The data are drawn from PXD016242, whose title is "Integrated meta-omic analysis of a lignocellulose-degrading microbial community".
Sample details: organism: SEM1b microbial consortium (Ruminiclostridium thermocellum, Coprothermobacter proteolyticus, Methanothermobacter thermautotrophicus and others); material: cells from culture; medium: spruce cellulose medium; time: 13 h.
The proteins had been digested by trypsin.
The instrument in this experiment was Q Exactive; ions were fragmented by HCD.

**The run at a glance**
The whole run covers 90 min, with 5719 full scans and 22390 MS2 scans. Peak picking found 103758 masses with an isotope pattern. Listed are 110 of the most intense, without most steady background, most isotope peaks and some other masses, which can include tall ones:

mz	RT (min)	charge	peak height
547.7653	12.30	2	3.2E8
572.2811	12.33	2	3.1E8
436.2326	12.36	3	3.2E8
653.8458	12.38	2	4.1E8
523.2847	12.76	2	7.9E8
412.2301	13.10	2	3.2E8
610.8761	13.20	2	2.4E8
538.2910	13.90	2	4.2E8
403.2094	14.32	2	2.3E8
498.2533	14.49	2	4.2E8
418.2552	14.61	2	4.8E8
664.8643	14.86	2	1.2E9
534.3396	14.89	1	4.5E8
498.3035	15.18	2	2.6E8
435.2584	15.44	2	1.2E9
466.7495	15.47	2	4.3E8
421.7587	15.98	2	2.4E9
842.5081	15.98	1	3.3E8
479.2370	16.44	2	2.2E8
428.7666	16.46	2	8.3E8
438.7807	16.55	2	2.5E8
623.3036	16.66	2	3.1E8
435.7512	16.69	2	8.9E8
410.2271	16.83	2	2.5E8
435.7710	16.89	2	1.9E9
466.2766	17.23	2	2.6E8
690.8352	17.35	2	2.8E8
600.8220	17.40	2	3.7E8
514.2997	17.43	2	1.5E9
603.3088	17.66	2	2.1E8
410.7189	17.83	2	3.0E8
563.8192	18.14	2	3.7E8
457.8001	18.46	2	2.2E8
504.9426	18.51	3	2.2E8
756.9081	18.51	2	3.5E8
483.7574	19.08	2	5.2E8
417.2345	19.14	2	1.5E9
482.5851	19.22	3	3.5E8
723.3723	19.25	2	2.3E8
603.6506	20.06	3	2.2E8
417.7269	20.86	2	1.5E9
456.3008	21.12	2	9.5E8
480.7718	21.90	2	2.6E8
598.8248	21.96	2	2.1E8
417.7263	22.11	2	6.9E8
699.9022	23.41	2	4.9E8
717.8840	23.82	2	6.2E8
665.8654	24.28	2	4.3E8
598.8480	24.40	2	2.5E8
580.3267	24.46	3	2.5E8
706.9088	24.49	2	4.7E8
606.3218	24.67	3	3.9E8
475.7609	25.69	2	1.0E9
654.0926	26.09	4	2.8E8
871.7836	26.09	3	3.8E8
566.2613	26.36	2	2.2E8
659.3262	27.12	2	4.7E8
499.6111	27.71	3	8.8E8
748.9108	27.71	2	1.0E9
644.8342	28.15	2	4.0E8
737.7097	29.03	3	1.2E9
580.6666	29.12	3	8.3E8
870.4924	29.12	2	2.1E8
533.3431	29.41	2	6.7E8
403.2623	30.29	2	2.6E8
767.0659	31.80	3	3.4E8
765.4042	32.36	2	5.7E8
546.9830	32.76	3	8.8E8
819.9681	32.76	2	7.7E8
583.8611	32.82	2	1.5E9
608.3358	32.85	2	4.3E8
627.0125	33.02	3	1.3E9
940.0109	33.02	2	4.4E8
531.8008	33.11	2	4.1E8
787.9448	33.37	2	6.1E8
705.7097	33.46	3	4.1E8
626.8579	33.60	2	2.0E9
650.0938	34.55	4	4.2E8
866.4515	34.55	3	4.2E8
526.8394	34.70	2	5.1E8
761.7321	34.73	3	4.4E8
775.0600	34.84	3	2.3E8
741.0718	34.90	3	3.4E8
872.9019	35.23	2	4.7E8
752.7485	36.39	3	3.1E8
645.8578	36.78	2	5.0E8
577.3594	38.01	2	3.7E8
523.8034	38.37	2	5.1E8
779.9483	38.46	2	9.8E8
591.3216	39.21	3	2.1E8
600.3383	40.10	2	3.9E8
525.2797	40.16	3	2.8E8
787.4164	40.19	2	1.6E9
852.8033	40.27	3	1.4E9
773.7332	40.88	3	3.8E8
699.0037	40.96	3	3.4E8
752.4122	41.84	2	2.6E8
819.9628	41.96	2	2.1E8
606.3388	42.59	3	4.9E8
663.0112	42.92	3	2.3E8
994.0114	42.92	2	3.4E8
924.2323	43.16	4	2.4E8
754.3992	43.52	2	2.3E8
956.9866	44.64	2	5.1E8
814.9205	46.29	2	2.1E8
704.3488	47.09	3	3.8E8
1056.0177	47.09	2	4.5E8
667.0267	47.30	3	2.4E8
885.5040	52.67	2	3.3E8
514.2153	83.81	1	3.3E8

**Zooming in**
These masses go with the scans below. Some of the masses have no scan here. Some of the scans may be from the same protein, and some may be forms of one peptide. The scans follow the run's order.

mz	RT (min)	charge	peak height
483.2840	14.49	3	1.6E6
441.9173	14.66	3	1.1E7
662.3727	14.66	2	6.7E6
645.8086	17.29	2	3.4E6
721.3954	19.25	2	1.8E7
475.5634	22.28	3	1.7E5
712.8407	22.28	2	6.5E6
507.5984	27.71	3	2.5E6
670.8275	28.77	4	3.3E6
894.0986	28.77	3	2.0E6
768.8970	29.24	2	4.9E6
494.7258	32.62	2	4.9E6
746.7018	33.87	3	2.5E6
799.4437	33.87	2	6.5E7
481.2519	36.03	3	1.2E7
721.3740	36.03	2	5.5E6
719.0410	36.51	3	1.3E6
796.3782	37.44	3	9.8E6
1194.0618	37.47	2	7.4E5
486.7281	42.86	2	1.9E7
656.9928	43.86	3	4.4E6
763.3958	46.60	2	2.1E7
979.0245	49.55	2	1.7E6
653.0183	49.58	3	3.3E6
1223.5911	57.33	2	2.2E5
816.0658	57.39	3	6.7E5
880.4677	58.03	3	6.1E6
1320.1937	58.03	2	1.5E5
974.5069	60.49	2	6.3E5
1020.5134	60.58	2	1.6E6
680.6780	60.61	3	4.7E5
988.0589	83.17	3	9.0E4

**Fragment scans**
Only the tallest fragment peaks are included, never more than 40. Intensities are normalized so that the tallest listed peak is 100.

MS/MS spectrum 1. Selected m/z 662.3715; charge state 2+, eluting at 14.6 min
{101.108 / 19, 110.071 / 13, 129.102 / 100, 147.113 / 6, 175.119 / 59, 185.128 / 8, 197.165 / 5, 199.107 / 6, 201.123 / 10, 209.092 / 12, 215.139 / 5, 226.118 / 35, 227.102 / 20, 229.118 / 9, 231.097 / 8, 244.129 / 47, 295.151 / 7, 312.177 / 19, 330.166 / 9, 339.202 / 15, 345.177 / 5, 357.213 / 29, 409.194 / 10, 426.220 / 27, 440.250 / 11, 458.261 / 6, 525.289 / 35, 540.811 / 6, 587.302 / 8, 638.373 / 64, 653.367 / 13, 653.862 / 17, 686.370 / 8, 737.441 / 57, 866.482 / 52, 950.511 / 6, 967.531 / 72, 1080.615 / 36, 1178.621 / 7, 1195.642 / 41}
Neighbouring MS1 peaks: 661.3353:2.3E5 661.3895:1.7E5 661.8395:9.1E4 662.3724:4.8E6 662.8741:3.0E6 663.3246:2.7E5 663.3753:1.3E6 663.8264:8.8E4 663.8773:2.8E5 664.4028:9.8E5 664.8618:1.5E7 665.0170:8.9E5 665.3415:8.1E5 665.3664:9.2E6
Assignments: y1 (175.119), y2 (312.177), y3 (426.220), y4 (525.289), y5 (638.373), y6 (737.441), y7 (866.482), y8 (967.531), y9 (1080.615), y9^2+ (540.811), y10 (1195.642), b2 (244.129), b3 (357.213), b4 (458.261), b5 (587.302), b6 (686.370), y2-17 (295.151), y3-17 (409.194), y8-17 (950.511), y10-17 (1178.621), b2-18 (226.118), b2-17 (227.102), b3-18 (339.202), b4-18 (440.250), a1 (101.108), precursor-18^2+ (653.367), precursor-17^2+ (653.862), internal DL-28 (201.123), internal LT (215.139), internal DL (229.118), internal TE (231.097), internal DLT (330.166), imm H (110.071)
Shortlist:
1. KDLTEVLVNHR, probability 0.99

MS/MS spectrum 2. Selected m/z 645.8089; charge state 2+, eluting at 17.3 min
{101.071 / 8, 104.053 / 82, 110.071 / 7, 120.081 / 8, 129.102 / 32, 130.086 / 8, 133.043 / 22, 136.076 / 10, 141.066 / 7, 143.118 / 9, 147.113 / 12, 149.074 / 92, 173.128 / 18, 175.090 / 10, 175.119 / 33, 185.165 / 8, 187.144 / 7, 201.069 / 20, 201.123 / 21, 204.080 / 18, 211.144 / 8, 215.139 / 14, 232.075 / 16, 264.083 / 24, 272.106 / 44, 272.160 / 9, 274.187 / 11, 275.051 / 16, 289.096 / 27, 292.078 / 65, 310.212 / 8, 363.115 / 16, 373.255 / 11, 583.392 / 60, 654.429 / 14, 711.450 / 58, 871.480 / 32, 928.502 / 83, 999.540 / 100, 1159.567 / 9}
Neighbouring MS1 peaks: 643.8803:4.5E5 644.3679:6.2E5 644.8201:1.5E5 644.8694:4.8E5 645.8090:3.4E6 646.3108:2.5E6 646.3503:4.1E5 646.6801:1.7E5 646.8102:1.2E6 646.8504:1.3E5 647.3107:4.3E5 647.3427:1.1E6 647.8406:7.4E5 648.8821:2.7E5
Assignments: y1 (175.119), y2 (274.187), y3 (373.255), y5 (583.392), y6 (654.429), y7 (711.450), y8 (871.480), y9 (928.502), y10 (999.540), y11 (1159.567), b2 (292.078), b3 (363.115), a2 (264.083), internal C[Carbamidomethyl]A-28 (204.080), internal PI (211.144), internal C[Carbamidomethyl]A (232.075), internal C[Carbamidomethyl]AG (289.096), internal PIV (310.212), imm M (104.053), imm C(cam) (133.043)
Shortlist:
1. MC[Carbamidomethyl]AGC[Carbamidomethyl]GAPIVVR, probability 0.99

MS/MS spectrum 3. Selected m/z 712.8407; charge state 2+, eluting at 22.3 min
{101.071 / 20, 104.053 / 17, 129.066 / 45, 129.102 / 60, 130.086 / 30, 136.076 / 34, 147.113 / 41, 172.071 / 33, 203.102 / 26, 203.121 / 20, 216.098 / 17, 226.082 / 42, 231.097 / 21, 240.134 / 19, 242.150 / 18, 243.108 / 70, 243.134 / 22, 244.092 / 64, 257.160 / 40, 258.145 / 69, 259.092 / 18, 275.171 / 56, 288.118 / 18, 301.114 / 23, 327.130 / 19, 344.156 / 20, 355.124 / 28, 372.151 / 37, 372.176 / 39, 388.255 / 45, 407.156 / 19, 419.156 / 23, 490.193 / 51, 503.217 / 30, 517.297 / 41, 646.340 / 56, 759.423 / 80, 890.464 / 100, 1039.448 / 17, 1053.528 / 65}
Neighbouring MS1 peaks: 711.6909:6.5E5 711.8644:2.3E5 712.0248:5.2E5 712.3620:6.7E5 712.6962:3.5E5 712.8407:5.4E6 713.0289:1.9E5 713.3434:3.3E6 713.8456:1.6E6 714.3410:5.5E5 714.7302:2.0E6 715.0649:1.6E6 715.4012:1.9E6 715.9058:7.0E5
Assignments: y1 (147.113), y2 (275.171), y3 (388.255), y4 (517.297), y5 (646.340), y6 (759.423), y7 (890.464), y8 (1053.528), b2 (129.066), b3 (243.108), b4 (372.151), y1-18 (129.102), y1-17 (130.086), y2-18 (257.160), y2-17 (258.145), b3-17 (226.082), b4-17 (355.124), a2 (101.071), a4 (344.156), internal GN (172.071), internal NE-28 (216.098), internal EE-28 (231.097), internal IQ (242.150), internal LE (243.134), internal NE (244.092), internal EE (259.092), internal GNE (301.114), internal LEE (372.176), internal NEY (407.156), internal MLEE (503.217), imm M (104.053), imm Y (136.076)
Shortlist:
1. AGNEYMLEEIQK, probability 0.99

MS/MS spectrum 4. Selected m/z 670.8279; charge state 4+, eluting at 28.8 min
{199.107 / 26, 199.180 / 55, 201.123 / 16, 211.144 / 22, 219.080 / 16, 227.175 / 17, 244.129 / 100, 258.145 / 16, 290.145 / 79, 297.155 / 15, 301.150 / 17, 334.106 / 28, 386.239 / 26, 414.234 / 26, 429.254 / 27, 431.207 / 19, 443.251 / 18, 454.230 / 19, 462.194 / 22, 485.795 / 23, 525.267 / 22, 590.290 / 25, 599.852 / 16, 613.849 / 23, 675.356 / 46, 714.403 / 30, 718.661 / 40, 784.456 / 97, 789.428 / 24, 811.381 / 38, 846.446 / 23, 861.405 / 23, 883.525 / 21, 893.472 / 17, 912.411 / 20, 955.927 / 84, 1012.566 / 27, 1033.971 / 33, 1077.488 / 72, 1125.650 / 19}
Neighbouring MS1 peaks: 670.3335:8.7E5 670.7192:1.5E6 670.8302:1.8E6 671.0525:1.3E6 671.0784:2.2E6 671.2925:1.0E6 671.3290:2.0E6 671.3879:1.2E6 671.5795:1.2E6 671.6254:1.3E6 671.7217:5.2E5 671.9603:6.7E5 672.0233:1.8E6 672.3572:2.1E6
Assignments: y2 (290.145), y4 (462.194), y5 (590.290), y8 (861.405), y8^2+ (431.207), y14^2+ (811.381), y16^2+ (912.411), y17^2+ (955.927), y19^2+ (1033.971), y20^2+ (1077.488), y20^3+ (718.661), b3 (244.129), b5 (414.234), a5 (386.239), internal IS (201.123), internal EK (258.145), internal KGD (301.150)
Shortlist:
1. SGVLGISGVSSDFRDVQDAAEKGDDR, probability 0.90

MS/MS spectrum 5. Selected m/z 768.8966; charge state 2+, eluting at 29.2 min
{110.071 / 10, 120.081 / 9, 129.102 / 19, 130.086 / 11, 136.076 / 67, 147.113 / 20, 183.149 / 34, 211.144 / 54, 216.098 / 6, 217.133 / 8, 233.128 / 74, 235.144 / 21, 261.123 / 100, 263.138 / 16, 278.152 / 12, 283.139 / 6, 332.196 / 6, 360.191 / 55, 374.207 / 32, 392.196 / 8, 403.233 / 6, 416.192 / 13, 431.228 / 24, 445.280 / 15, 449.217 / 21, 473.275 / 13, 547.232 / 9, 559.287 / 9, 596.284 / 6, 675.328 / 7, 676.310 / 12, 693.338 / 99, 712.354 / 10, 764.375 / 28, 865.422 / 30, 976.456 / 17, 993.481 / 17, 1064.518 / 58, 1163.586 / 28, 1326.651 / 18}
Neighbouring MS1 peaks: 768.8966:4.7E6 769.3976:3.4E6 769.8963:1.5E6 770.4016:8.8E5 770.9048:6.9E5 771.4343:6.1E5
Assignments: y1 (147.113), y2 (278.152), y3 (392.196), y4 (449.217), y5 (596.284), y6 (693.338), y7 (764.375), y8 (865.422), y9 (993.481), y10 (1064.518), y11 (1163.586), y12 (1326.651), y13^2+ (712.354), b2 (211.144), b3 (374.207), b4 (473.275), y1-18 (129.102), y1-17 (130.086), y2-17 (261.123), y6-17 (676.310), y9-17 (976.456), a2 (183.149), a4 (445.280), internal YV-28 (235.144), internal YV (263.138), internal PYV (360.191), internal PFGN (416.192), internal PYVA (431.228), internal PFGNM (547.232), internal PYVAQ (559.287), imm F (120.081), imm Y (136.076)
Shortlist:
1. IPYVAQTAPFGNMK, probability 0.99

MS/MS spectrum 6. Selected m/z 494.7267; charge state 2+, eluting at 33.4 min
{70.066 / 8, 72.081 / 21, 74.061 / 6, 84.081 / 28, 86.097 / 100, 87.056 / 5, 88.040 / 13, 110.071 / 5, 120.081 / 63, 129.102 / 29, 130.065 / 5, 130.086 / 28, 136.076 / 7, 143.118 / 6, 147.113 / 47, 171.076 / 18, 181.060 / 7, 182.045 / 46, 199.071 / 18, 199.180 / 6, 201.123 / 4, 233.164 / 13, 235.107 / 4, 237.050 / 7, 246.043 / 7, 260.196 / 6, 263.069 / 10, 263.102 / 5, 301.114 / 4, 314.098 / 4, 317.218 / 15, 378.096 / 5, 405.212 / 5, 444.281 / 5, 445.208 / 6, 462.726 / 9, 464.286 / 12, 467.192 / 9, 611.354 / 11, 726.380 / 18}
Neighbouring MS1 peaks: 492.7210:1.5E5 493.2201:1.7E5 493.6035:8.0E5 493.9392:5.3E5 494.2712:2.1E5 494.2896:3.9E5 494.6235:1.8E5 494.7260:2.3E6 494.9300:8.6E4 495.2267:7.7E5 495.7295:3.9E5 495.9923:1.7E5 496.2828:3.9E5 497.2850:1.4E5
Assignments: y1 (147.113), y2 (260.196), y3 (317.218), y4 (464.286), y5 (611.354), y6 (726.380), b2 (263.069), b3 (378.096), y1-18 (129.102), y1-17 (130.086), b2-64 (199.071), b3-64 (314.098), a1 (88.040), precursor-64^2+ (462.726), internal DF-28 (235.107), internal DF (263.102), internal DFFG (467.192), imm K-17 (84.081), imm L/I (86.097), imm F (120.081)
Shortlist:
1. DM[Oxidation]DFFGIK, probability 0.99

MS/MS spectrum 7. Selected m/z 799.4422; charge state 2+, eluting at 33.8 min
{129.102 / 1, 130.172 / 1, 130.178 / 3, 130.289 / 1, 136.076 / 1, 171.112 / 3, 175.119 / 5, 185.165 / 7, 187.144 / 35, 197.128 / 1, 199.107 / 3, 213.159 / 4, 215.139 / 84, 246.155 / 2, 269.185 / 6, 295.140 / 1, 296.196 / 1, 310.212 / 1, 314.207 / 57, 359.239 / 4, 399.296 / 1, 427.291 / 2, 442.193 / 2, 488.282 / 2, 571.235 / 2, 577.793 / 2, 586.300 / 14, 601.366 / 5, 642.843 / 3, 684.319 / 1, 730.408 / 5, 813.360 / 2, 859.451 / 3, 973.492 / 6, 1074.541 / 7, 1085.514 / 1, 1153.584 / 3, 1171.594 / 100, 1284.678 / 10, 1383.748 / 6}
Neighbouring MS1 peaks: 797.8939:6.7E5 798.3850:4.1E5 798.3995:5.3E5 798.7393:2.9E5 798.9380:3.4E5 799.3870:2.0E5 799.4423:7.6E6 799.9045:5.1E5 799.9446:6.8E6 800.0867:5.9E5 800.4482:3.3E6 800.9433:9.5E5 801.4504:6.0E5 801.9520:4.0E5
Assignments: y1 (175.119), y2 (246.155), y3 (359.239), y4 (488.282), y5 (601.366), y6 (730.408), y7 (859.451), y8 (973.492), y9 (1074.541), y10 (1171.594), y10^2+ (586.300), y11 (1284.678), y11^2+ (642.843), y12 (1383.748), b2 (215.139), b3 (314.207), b4 (427.291), y10-18 (1153.584), y10-17^2+ (577.793), b2-18 (197.128), b3-18 (296.196), a2 (187.144), a4 (399.296), internal PT-28 (171.112), internal LV-28 (185.165), internal PT (199.107), internal LV (213.159), internal VIP (310.212), internal PTNE (442.193), internal PTNEE (571.235), internal PTNEEL (684.319)
Shortlist:
1. TLVIPTNEELEIAR, probability 0.99

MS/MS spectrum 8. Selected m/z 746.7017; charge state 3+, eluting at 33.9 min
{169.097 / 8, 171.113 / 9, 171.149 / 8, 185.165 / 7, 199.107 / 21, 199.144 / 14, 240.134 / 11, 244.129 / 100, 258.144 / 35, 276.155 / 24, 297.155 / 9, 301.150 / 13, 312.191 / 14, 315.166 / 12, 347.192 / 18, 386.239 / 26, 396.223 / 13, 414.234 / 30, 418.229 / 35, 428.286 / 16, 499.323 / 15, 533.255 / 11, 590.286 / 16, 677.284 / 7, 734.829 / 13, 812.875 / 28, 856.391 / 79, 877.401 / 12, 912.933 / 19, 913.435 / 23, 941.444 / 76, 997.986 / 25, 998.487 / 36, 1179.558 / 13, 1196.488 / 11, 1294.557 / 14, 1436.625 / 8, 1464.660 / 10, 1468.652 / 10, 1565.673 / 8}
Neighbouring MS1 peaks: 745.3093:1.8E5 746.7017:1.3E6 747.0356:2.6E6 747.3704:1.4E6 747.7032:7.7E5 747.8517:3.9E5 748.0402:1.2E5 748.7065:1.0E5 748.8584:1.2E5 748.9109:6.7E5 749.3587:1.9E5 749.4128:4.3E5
Compared with scan 4, this peptide measures about 442.20 Da lighter. Recurring here: scan 4's b3 and b5. Moved by the same mass, divided by the ion's charge: that scan's y14^2+ to 590.286 (y10^2+ here), y17^2+ to 734.829 (y13^2+ here), y19^2+ to 812.875 (y15^2+ here), y20^2+ to 856.391 (y16^2+ here).
Assignments: y2 (276.155), y3 (347.192), y4 (418.229), y5 (533.255), y10 (1179.558), y10^2+ (590.286), y13 (1468.652), y13^2+ (734.829), y15^2+ (812.875), y16^2+ (856.391), y17^2+ (912.933), y18^2+ (941.444), y19^2+ (997.986), b3 (244.129), b5 (414.234), y2-18 (258.144), b5-18 (396.223), a5 (386.239), internal LG (171.113), internal GISG (315.166), y17^2+ M+1 (913.435), y19^2+ M+1 (998.487)
Shortlist:
1. SGVLGISGVSSDFRDVQ[Deamidated]DAAEK, probability 0.95

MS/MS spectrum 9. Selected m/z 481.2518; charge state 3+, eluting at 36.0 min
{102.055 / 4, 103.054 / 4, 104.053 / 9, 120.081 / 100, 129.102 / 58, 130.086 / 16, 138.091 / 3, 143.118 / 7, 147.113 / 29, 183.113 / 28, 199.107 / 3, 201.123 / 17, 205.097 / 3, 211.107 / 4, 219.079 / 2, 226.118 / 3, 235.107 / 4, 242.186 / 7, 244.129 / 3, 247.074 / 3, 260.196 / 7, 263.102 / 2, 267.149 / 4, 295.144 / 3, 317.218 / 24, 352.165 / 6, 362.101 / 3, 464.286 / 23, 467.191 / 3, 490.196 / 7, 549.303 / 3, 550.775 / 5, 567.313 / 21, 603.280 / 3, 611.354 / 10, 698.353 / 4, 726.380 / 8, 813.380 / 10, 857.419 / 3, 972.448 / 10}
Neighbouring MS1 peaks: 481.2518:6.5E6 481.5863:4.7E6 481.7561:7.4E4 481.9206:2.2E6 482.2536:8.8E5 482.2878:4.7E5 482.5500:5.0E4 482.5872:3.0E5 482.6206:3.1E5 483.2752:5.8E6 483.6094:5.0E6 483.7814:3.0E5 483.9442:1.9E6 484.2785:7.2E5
Against scan 6, this peptide measures about 453.29 Da heavier. The peaks in common include that scan's y1, y2, y3, y4, y5 and y6.
Assignments: y1 (147.113), y2 (260.196), y3 (317.218), y4 (464.286), y5 (611.354), y6 (726.380), y7 (857.419), y8 (972.448), y9^2+ (550.775), y1-18 (129.102), y1-17 (130.086), y2-18 (242.186), b2-18 (211.107), b5-18 (567.313), b6-18 (698.353), b7-18 (813.380), a1 (102.055), a2 (201.123), internal FG (205.097), internal DM-28 (219.079), internal DF-28 (235.107), internal KD (244.129), internal DM (247.074), internal DF (263.102), internal FF-28 (267.149), internal FF (295.144), internal FFG (352.165), internal DMD (362.101), internal DFFG (467.191), internal KDMD (490.196), imm M (104.053), imm F (120.081)
Shortlist:
1. EVLKDMDFFGIK, probability 0.99

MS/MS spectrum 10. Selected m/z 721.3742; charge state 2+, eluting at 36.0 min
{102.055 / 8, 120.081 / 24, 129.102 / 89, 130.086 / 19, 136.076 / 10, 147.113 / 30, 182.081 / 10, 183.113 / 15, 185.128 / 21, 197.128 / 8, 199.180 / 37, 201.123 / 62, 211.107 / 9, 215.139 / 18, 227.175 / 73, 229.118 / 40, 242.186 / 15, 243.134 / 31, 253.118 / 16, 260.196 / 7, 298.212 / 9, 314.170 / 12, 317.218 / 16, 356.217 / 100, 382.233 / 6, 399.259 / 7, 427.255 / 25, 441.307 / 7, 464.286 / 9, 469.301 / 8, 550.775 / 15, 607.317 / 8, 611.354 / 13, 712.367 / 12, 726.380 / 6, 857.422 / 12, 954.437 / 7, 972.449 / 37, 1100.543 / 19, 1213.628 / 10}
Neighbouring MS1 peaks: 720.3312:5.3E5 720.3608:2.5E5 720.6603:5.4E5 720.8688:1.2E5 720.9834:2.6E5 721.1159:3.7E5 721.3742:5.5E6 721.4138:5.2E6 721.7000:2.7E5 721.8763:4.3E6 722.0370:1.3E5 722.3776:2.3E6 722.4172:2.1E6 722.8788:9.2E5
The same neutral mass as scan 9, in a different charge state and at about the same time. The peaks in common include that scan's y2, y3, y4, y5, y6, y7, y8 and y9^2+.
Assignments: y1 (147.113), y2 (260.196), y3 (317.218), y4 (464.286), y5 (611.354), y6 (726.380), y7 (857.422), y8 (972.449), y9 (1100.543), y9^2+ (550.775), y10 (1213.628), y10^2+ (607.317), b2 (229.118), y1-18 (129.102), y1-17 (130.086), y2-18 (242.186), y8-18 (954.437), b2-18 (211.107), a1 (102.055), a2 (201.123), precursor-18^2+ (712.367), imm F (120.081)
Shortlist:
1. EVLKDMDFFGIK, probability 0.99

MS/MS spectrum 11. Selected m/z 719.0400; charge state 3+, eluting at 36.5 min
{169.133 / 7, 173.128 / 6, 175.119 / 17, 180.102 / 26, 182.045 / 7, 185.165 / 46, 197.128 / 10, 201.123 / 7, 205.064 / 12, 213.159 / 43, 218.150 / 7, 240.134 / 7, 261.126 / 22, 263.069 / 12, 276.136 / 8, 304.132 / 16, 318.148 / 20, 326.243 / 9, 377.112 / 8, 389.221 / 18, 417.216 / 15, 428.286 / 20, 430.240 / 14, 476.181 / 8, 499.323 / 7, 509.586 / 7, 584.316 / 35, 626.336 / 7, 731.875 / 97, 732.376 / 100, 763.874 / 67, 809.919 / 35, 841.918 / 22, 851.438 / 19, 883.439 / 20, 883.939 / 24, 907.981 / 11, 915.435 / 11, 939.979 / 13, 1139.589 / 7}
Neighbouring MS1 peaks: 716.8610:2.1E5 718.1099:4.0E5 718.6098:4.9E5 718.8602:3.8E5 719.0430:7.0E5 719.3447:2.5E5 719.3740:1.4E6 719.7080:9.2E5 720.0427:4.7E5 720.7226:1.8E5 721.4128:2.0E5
Assignments: -
Shortlist: unidentified

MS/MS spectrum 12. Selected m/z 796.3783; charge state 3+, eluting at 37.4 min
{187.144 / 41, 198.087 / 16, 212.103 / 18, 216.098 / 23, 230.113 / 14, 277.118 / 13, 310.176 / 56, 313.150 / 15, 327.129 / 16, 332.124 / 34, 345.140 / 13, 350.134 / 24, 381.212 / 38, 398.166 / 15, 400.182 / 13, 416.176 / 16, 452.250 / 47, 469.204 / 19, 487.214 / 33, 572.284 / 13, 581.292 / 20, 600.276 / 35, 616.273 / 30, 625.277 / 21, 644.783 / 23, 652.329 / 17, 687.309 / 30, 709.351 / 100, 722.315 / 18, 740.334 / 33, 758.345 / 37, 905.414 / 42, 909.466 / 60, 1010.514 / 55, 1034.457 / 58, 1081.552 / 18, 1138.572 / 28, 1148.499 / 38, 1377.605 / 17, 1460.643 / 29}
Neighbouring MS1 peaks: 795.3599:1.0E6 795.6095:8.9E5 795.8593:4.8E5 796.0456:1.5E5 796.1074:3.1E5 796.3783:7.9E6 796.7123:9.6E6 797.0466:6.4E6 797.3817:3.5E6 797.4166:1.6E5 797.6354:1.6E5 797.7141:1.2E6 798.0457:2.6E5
Assignments: y2 (310.176), y3 (381.212), y4 (452.250), y5 (581.292), y6 (652.329), y7 (709.351), y9 (909.466), y10 (1010.514), y11 (1081.552), y12 (1138.572), b3 (350.134), b5 (600.276), b6 (687.309), b7 (758.345), b8 (905.414), b9 (1034.457), b10 (1148.499), b11^2+ (625.277), b13 (1377.605), b3-18 (332.124), b7-18 (740.334), b11-18^2+ (616.273), b12-18^2+ (644.783), b14-18 (1460.643), a5 (572.284), internal NT-18 (198.087), internal TGA-18 (212.103), internal NT (216.098), internal TGA (230.113), internal FE (277.118), internal ENT-18 (327.129), internal ENT (345.140)
Shortlist:
1. DSFIHSAFENTGATISGAEAAYK, probability 0.99

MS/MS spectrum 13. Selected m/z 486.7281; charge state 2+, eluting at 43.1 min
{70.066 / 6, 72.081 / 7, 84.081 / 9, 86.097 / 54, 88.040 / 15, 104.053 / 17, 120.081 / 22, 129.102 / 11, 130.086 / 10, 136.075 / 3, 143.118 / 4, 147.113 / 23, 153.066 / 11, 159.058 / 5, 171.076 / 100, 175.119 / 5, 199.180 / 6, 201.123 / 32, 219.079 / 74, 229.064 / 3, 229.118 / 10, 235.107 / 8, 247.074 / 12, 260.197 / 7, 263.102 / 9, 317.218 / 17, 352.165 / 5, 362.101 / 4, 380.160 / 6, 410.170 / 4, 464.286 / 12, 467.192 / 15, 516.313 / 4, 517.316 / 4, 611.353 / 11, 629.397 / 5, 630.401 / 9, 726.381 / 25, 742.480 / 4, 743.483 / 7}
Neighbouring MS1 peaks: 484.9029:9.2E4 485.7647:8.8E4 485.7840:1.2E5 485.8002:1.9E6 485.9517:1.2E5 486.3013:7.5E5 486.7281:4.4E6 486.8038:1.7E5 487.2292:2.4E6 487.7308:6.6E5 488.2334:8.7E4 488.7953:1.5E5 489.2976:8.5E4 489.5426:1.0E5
Relative to scan 6, the neutral mass is about 16.00 Da lighter. The peaks in common include that scan's y1, y2, y3, y4, y5 and y6. Moved by the same mass: scan 6's b2 to 247.074, b3 to 362.101.
Assignments: y1 (147.113), y2 (260.197), y3 (317.218), y4 (464.286), y5 (611.353), y6 (726.381), b2 (247.074), b3 (362.101), y1-18 (129.102), y1-17 (130.086), b2-18 (229.064), a1 (88.040), a2 (219.079), internal DF-28 (235.107), internal DF (263.102), internal FFG (352.165), internal DFF (410.170), internal DFFG (467.192), imm K-17 (84.081), imm L/I (86.097), imm M (104.053), imm F (120.081)
Shortlist:
1. DMDFFGIK, probability 0.99

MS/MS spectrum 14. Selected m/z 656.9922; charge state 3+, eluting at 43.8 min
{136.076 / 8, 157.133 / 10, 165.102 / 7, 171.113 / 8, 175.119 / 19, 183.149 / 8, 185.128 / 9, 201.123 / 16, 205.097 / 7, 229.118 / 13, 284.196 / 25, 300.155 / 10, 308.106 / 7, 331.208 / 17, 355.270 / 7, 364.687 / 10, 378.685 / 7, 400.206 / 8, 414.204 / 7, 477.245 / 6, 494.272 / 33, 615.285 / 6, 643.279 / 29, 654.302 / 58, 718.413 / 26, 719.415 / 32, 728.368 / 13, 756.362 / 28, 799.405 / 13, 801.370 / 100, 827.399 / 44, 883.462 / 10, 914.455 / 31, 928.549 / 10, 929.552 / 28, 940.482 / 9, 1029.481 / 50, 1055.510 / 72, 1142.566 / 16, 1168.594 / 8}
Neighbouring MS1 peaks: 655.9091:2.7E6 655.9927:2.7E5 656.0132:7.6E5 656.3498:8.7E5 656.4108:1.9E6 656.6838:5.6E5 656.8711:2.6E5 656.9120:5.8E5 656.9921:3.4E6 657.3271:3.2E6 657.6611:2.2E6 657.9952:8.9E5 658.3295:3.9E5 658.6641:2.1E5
Assignments: y1 (175.119), y3 (331.208), y4 (494.272), y5 (654.302), y6 (801.370), y7 (914.455), y8 (1029.481), y9 (1142.566), b6 (643.279), b7 (756.362), b7^2+ (378.685), b8 (827.399), b8^2+ (414.204), b9 (940.482), b10 (1055.510), b11 (1168.594), y4-17 (477.245), a6 (615.285), a7 (728.368), a8 (799.405), internal LA-28 (157.133), internal LA (185.128), internal LD-28 (201.123), internal LD (229.118), internal ALD (300.155), internal FC[Carbamidomethyl] (308.106), imm Y (136.076)
Shortlist:
1. GDDRAQLALDIFC[Carbamidomethyl]YGVR, probability 0.99

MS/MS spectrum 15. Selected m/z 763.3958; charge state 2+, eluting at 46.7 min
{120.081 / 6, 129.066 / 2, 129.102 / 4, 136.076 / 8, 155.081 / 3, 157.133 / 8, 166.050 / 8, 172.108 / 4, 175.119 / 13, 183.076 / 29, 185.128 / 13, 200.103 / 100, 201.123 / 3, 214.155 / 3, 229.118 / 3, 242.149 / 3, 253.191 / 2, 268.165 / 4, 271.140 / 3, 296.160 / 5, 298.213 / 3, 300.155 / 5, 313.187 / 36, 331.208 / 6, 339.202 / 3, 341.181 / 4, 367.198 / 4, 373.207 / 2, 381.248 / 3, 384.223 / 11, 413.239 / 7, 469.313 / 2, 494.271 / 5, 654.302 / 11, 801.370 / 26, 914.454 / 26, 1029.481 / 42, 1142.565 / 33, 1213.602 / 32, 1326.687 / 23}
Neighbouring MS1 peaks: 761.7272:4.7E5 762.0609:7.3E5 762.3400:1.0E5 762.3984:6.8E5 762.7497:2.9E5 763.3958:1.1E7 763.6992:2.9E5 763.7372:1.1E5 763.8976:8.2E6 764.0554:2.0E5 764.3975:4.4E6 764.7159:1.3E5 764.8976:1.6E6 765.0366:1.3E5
Against scan 14, the neutral mass is about 443.18 Da lighter. Shared peaks include scan 14's y1, y3, y4, y5, y6, y7, y8 and y9. Moved by the same mass: that scan's b6 to 200.103 (b2 here), b7 to 313.187 (b3 here), b8 to 384.223 (b4 here).
Assignments: y1 (175.119), y3 (331.208), y4 (494.271), y5 (654.302), y6 (801.370), y7 (914.454), y8 (1029.481), y9 (1142.565), y10 (1213.602), y11 (1326.687), b2 (200.103), b3 (313.187), b4 (384.223), b2-17 (183.076), b3-17 (296.160), b4-17 (367.198), a2 (172.108), internal LA-28 (157.133), internal LA (185.128), internal LD-28 (201.123), internal QL-28 (214.155), internal LD (229.118), internal QL (242.149), internal LAL (298.213), internal ALD (300.155), internal LALD (413.239), imm F (120.081), imm Y (136.076)
Shortlist:
1. AQLALDIFC[Carbamidomethyl]YGVR, probability 0.99

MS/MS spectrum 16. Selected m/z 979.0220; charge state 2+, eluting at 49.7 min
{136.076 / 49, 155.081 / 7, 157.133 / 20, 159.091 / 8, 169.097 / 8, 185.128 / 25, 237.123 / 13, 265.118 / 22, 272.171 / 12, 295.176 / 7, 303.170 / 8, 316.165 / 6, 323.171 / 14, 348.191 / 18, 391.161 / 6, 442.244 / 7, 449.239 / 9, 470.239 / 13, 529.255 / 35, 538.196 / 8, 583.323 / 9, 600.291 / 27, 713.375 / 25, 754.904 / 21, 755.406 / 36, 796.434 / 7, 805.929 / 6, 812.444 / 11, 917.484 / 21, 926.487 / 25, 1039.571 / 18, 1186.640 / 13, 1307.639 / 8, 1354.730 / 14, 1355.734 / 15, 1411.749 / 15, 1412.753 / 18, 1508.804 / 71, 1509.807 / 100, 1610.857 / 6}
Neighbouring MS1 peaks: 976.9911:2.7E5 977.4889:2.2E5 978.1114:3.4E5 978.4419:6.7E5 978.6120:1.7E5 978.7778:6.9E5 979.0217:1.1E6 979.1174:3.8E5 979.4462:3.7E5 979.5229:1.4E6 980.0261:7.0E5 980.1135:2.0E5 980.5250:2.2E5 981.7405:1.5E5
Assignments: y2 (272.171), y4 (529.255), y5 (600.291), y6 (713.375), y7 (812.444), y8 (926.487), y9 (1039.571), y10 (1186.640), y12 (1354.730), y13 (1411.749), y14 (1508.804), y14^2+ (754.904), b2 (185.128), b3 (348.191), b4 (449.239), a2 (157.133), internal PG (155.081), internal PA (169.097), internal YT-28 (237.123), internal YT (265.118), internal PAF (316.165), internal PGPA (323.171), internal PGPAF (470.239), internal PGPAFL (583.323), imm Y (136.076), y14^2+ M+1 (755.406), y12 M+1 (1355.734), y13 M+1 (1412.753), y14 M+1 (1509.807)
Shortlist:
1. AIYTPGPAFLNVLAPC[Carbamidomethyl]PR, probability 0.99

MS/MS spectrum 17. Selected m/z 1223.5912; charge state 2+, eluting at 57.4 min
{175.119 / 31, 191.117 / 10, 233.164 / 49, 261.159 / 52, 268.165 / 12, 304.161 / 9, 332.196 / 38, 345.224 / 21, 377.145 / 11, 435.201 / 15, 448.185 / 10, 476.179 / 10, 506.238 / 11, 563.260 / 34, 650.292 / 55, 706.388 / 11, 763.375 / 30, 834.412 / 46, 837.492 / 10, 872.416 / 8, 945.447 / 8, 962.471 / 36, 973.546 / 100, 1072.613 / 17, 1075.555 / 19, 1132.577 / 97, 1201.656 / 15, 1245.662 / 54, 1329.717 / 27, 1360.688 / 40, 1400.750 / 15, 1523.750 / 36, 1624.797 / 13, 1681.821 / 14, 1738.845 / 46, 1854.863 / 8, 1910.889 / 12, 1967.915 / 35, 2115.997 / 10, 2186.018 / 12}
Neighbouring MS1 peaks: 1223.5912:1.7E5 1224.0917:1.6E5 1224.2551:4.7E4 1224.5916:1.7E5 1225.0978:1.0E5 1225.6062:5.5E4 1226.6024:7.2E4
Assignments: y1 (175.119), y2 (304.161), y3 (435.201), y4 (506.238), y5 (563.260), y6 (650.292), y7 (763.375), y8 (834.412), y9 (962.471), y10 (1075.555), y11 (1132.577), y12 (1245.662), y13 (1360.688), y14 (1523.750), y15 (1624.797), y16 (1681.821), y17 (1738.845), y19 (1910.889), y20 (1967.915), y22 (2186.018), b2 (261.159), b3 (332.196), y9-17 (945.447), a2 (233.164), internal FGGD (377.145)
Shortlist:
1. FIAFGGDGGTYDIGLQALSGAMER, probability 0.99

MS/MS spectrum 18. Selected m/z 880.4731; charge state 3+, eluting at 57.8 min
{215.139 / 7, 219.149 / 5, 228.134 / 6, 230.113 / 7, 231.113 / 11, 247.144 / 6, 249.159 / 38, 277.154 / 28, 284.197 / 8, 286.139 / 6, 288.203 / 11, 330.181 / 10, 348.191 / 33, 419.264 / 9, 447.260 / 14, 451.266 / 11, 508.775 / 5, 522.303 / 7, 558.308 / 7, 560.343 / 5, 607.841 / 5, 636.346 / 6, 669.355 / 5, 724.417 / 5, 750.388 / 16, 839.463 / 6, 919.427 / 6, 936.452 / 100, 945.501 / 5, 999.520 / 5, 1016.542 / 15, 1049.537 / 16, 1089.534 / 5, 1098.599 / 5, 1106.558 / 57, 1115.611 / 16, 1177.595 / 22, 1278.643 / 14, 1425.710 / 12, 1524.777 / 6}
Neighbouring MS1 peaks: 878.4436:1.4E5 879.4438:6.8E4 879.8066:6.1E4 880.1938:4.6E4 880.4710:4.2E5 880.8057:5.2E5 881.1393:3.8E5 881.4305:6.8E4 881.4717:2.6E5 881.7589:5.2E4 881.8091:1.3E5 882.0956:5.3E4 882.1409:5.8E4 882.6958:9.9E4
Assignments: y2 (288.203), y3 (451.266), y4 (522.303), y5 (636.346), y6 (750.388), y8 (936.452), y9 (1049.537), y10 (1106.558), y11 (1177.595), y12 (1278.643), y13 (1425.710), y14 (1524.777), b2 (277.154), b3 (348.191), b4 (447.260), b5 (560.343), b9 (945.501), b10 (1016.542), b11 (1115.611), y8-17 (919.427), y10-17 (1089.534), b3-18 (330.181), b10-17 (999.520), a2 (249.159), a4 (419.264), internal VF-28 (219.149), internal LN (228.134), internal TAG (230.113), internal VF (247.144), internal IAV (284.197), internal VDA (286.139)
Shortlist:
1. YIAVLNGVDAVVFTAGIGENNAYIR, probability 0.90

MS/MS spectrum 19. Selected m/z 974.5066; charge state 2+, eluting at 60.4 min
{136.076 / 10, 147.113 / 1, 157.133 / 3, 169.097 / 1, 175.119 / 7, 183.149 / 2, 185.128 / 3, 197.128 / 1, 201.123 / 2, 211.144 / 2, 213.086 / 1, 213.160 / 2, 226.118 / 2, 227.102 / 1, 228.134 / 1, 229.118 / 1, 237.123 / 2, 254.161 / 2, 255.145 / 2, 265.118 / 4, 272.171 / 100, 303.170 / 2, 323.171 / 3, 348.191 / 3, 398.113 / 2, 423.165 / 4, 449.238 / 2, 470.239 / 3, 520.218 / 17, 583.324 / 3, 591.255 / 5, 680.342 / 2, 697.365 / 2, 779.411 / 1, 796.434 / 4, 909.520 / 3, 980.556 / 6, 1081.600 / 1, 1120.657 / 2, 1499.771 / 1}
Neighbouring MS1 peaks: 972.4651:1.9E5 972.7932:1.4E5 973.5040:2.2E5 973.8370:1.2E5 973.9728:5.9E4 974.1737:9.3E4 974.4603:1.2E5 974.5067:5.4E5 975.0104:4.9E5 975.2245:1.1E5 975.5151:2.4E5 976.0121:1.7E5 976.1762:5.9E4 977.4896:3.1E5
Assignments: y1 (175.119), y2 (272.171), y3 (423.165), y4 (520.218), y5 (591.255), y14 (1499.771), b2 (185.128), b3 (348.191), b4 (449.238), y2-18 (254.161), y2-17 (255.145), a2 (157.133), internal PA (169.097), internal VL (213.160), internal GPA (226.118), internal LN (228.134), internal YT-28 (237.123), internal YT (265.118), internal PGPA (323.171), internal PGPAF (470.239), internal PGPAFL (583.324), imm Y (136.076)
Shortlist:
1. AIYTPGPAFLNVLAPC[Trioxidation]PR, probability 0.40

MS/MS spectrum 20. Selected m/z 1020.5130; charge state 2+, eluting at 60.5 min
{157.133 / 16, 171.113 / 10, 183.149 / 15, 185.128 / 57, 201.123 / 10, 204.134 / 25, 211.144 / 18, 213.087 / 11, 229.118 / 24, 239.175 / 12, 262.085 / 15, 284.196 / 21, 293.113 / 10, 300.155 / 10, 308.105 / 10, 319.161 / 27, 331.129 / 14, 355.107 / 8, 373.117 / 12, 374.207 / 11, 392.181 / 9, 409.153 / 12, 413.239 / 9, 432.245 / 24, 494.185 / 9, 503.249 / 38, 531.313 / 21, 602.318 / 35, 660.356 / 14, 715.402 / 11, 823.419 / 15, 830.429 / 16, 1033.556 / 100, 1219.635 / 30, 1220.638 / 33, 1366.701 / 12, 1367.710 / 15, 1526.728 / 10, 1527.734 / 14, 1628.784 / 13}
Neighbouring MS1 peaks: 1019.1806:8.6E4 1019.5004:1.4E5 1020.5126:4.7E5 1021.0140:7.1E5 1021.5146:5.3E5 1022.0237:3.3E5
Assignments: y2 (204.134), y3 (319.161), y4 (432.245), y5 (531.313), y6 (660.356), y7 (823.419), y9 (1033.556), y10 (1219.635), y11 (1366.701), y12 (1526.728), b2 (185.128), b3 (284.196), b4 (413.239), a2 (157.133), internal AV (171.113), internal PL-28 (183.149), internal VE-28 (201.123), internal PL (211.144), internal VE (229.118), internal TC[Carbamidomethyl] (262.085), internal YE (293.113), internal AVE (300.155), internal C[Carbamidomethyl]F (308.105), internal PLY (374.207), internal YEV (392.181), internal TC[Carbamidomethyl]F (409.153), internal C[Carbamidomethyl]FW (494.185), internal PLYE (503.249), internal PLYEV (602.318), internal PLYEVI (715.402), y10 M+1 (1220.638), y11 M+1 (1367.710), y12 M+1 (1527.734)
Shortlist:
1. LAVETC[Carbamidomethyl]FWPLYEVIDGK, probability 0.99

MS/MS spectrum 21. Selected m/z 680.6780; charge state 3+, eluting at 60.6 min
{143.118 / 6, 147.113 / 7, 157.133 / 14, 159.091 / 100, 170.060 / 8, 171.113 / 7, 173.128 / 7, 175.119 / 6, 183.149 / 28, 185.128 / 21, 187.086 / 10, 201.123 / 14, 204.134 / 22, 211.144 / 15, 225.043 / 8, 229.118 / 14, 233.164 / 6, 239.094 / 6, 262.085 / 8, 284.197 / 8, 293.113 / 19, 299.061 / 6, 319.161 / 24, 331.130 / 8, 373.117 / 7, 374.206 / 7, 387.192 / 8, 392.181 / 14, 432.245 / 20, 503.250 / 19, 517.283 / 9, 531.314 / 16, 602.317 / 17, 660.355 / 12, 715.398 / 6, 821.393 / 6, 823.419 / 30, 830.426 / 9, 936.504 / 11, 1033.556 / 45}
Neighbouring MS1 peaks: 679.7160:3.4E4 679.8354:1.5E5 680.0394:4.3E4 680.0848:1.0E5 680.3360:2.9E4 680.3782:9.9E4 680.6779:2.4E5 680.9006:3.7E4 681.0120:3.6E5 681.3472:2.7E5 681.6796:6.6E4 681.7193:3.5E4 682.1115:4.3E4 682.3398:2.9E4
Same neutral mass as scan 20, at another charge and at about the same time. Recurring here: scan 20's b3, y2, y3, y4, y5, y6, y7 and y9.
Assignments: y1 (147.113), y2 (204.134), y3 (319.161), y4 (432.245), y5 (531.314), y6 (660.355), y7 (823.419), y8 (936.504), y9 (1033.556), y9^2+ (517.283), b2 (185.128), b3 (284.197), b7 (821.393), a2 (157.133), internal AV-28 (143.118), internal AV (171.113), internal PL-28 (183.149), internal VE-28 (201.123), internal PL (211.144), internal VE (229.118), internal TC[Carbamidomethyl] (262.085), internal YE (293.113), internal PLY (374.206), internal YEV (392.181), internal PLYE (503.250), internal PLYEV (602.317), internal PLYEVI (715.398), imm W (159.091)
Shortlist:
1. LAVETC[Carbamidomethyl]FWPLYEVIDGK, probability 0.99

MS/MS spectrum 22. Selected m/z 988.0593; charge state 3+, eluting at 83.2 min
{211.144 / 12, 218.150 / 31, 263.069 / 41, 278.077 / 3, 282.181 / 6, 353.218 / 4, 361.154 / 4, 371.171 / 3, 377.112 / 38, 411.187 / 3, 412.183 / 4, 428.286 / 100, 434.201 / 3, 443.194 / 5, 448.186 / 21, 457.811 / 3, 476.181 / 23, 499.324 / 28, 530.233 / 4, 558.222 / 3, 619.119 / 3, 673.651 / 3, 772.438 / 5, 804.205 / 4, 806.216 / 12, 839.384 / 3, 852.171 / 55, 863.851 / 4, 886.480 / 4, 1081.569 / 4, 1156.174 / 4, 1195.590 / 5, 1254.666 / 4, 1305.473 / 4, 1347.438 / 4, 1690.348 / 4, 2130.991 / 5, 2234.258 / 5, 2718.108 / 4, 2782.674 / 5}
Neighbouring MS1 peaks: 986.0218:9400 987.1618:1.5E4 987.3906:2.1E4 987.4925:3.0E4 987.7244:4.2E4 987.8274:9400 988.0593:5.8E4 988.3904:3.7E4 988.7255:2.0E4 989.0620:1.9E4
Assignments: -
Shortlist: no confident match

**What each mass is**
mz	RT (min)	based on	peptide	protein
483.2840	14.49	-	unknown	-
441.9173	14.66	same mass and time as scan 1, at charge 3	KDLTEVLVNHR	Thiamine pyrophosphate TPP-binding domain-containing protein (A3DI16)
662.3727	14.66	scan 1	KDLTEVLVNHR	Thiamine pyrophosphate TPP-binding domain-containing protein (A3DI16)
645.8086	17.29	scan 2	MC[Carbamidomethyl]AGC[Carbamidomethyl]GAPIVVR	Thiamine pyrophosphate TPP-binding domain-containing protein (A3DI16)
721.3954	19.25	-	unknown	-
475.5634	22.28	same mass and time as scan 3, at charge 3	AGNEYMLEEIQK	Thiamine pyrophosphate TPP-binding domain-containing protein (A3DI16)
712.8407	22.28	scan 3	AGNEYMLEEIQK	Thiamine pyrophosphate TPP-binding domain-containing protein (A3DI16)
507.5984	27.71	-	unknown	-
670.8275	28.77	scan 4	SGVLGISGVSSDFRDVQDAAEKGDDR	ackA
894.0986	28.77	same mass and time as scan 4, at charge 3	SGVLGISGVSSDFRDVQDAAEKGDDR	ackA
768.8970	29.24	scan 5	IPYVAQTAPFGNMK	Thiamine pyrophosphate TPP-binding domain-containing protein (A3DI16)
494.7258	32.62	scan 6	DM[Oxidation]DFFGIK	ackA
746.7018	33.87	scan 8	SGVLGISGVSSDFRDVQ[Deamidated]DAAEK	ackA
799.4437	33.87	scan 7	TLVIPTNEELEIAR	ackA
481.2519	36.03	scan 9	EVLKDMDFFGIK	ackA
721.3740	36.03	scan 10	EVLKDMDFFGIK	ackA
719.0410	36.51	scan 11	unknown	-
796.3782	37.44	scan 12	DSFIHSAFENTGATISGAEAAYK	Thiamine pyrophosphate TPP-binding domain-containing protein (A3DI16)
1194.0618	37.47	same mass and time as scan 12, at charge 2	DSFIHSAFENTGATISGAEAAYK	Thiamine pyrophosphate TPP-binding domain-containing protein (A3DI16)
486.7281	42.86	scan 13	DMDFFGIK	ackA
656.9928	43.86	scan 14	GDDRAQLALDIFC[Carbamidomethyl]YGVR	ackA
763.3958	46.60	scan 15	AQLALDIFC[Carbamidomethyl]YGVR	ackA
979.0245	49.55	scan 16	AIYTPGPAFLNVLAPC[Carbamidomethyl]PR	Thiamine pyrophosphate TPP-binding domain-containing protein (A3DI16)
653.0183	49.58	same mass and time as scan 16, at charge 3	AIYTPGPAFLNVLAPC[Carbamidomethyl]PR	Thiamine pyrophosphate TPP-binding domain-containing protein (A3DI16)
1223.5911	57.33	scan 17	FIAFGGDGGTYDIGLQALSGAMER	Thiamine pyrophosphate TPP-binding domain-containing protein (A3DI16)
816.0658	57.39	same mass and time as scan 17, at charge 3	FIAFGGDGGTYDIGLQALSGAMER	Thiamine pyrophosphate TPP-binding domain-containing protein (A3DI16)
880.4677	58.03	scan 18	YIAVLNGVDAVVFTAGIGENNAYIR	ackA
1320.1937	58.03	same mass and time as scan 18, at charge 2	YIAVLNGVDAVVFTAGIGENNAYIR	ackA
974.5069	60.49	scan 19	AIYTPGPAFLNVLAPC[Trioxidation]PR (only a guess)	Thiamine pyrophosphate TPP-binding domain-containing protein (A3DI16), if the peptide is right
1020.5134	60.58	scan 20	LAVETC[Carbamidomethyl]FWPLYEVIDGK	Thiamine pyrophosphate TPP-binding domain-containing protein (A3DI16)
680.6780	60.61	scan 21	LAVETC[Carbamidomethyl]FWPLYEVIDGK	Thiamine pyrophosphate TPP-binding domain-containing protein (A3DI16)
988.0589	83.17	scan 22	unknown	-

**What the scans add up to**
- Scans 1, 2, 3, 5, 12, 16, 17, 20 and 21: 8 peptides of Thiamine pyrophosphate TPP-binding domain-containing protein (Cthe_2393, A3DI16, Acetivibrio thermocellus). These scans cover residues 21-32, 67-89, 103-126, 174-198, 207-224, 239-255 and 284-295 of its 311 residues. Scan 19 may belong here too.
- Scans 4, 6, 7, 8, 9, 10, 13, 14, 15 and 18: 8 peptides of Acetate kinase (ackA, O52594, Acetivibrio thermocellus). These scans cover residues 272-310, 316-340, 342-353 and 377-390 of its 399 residues.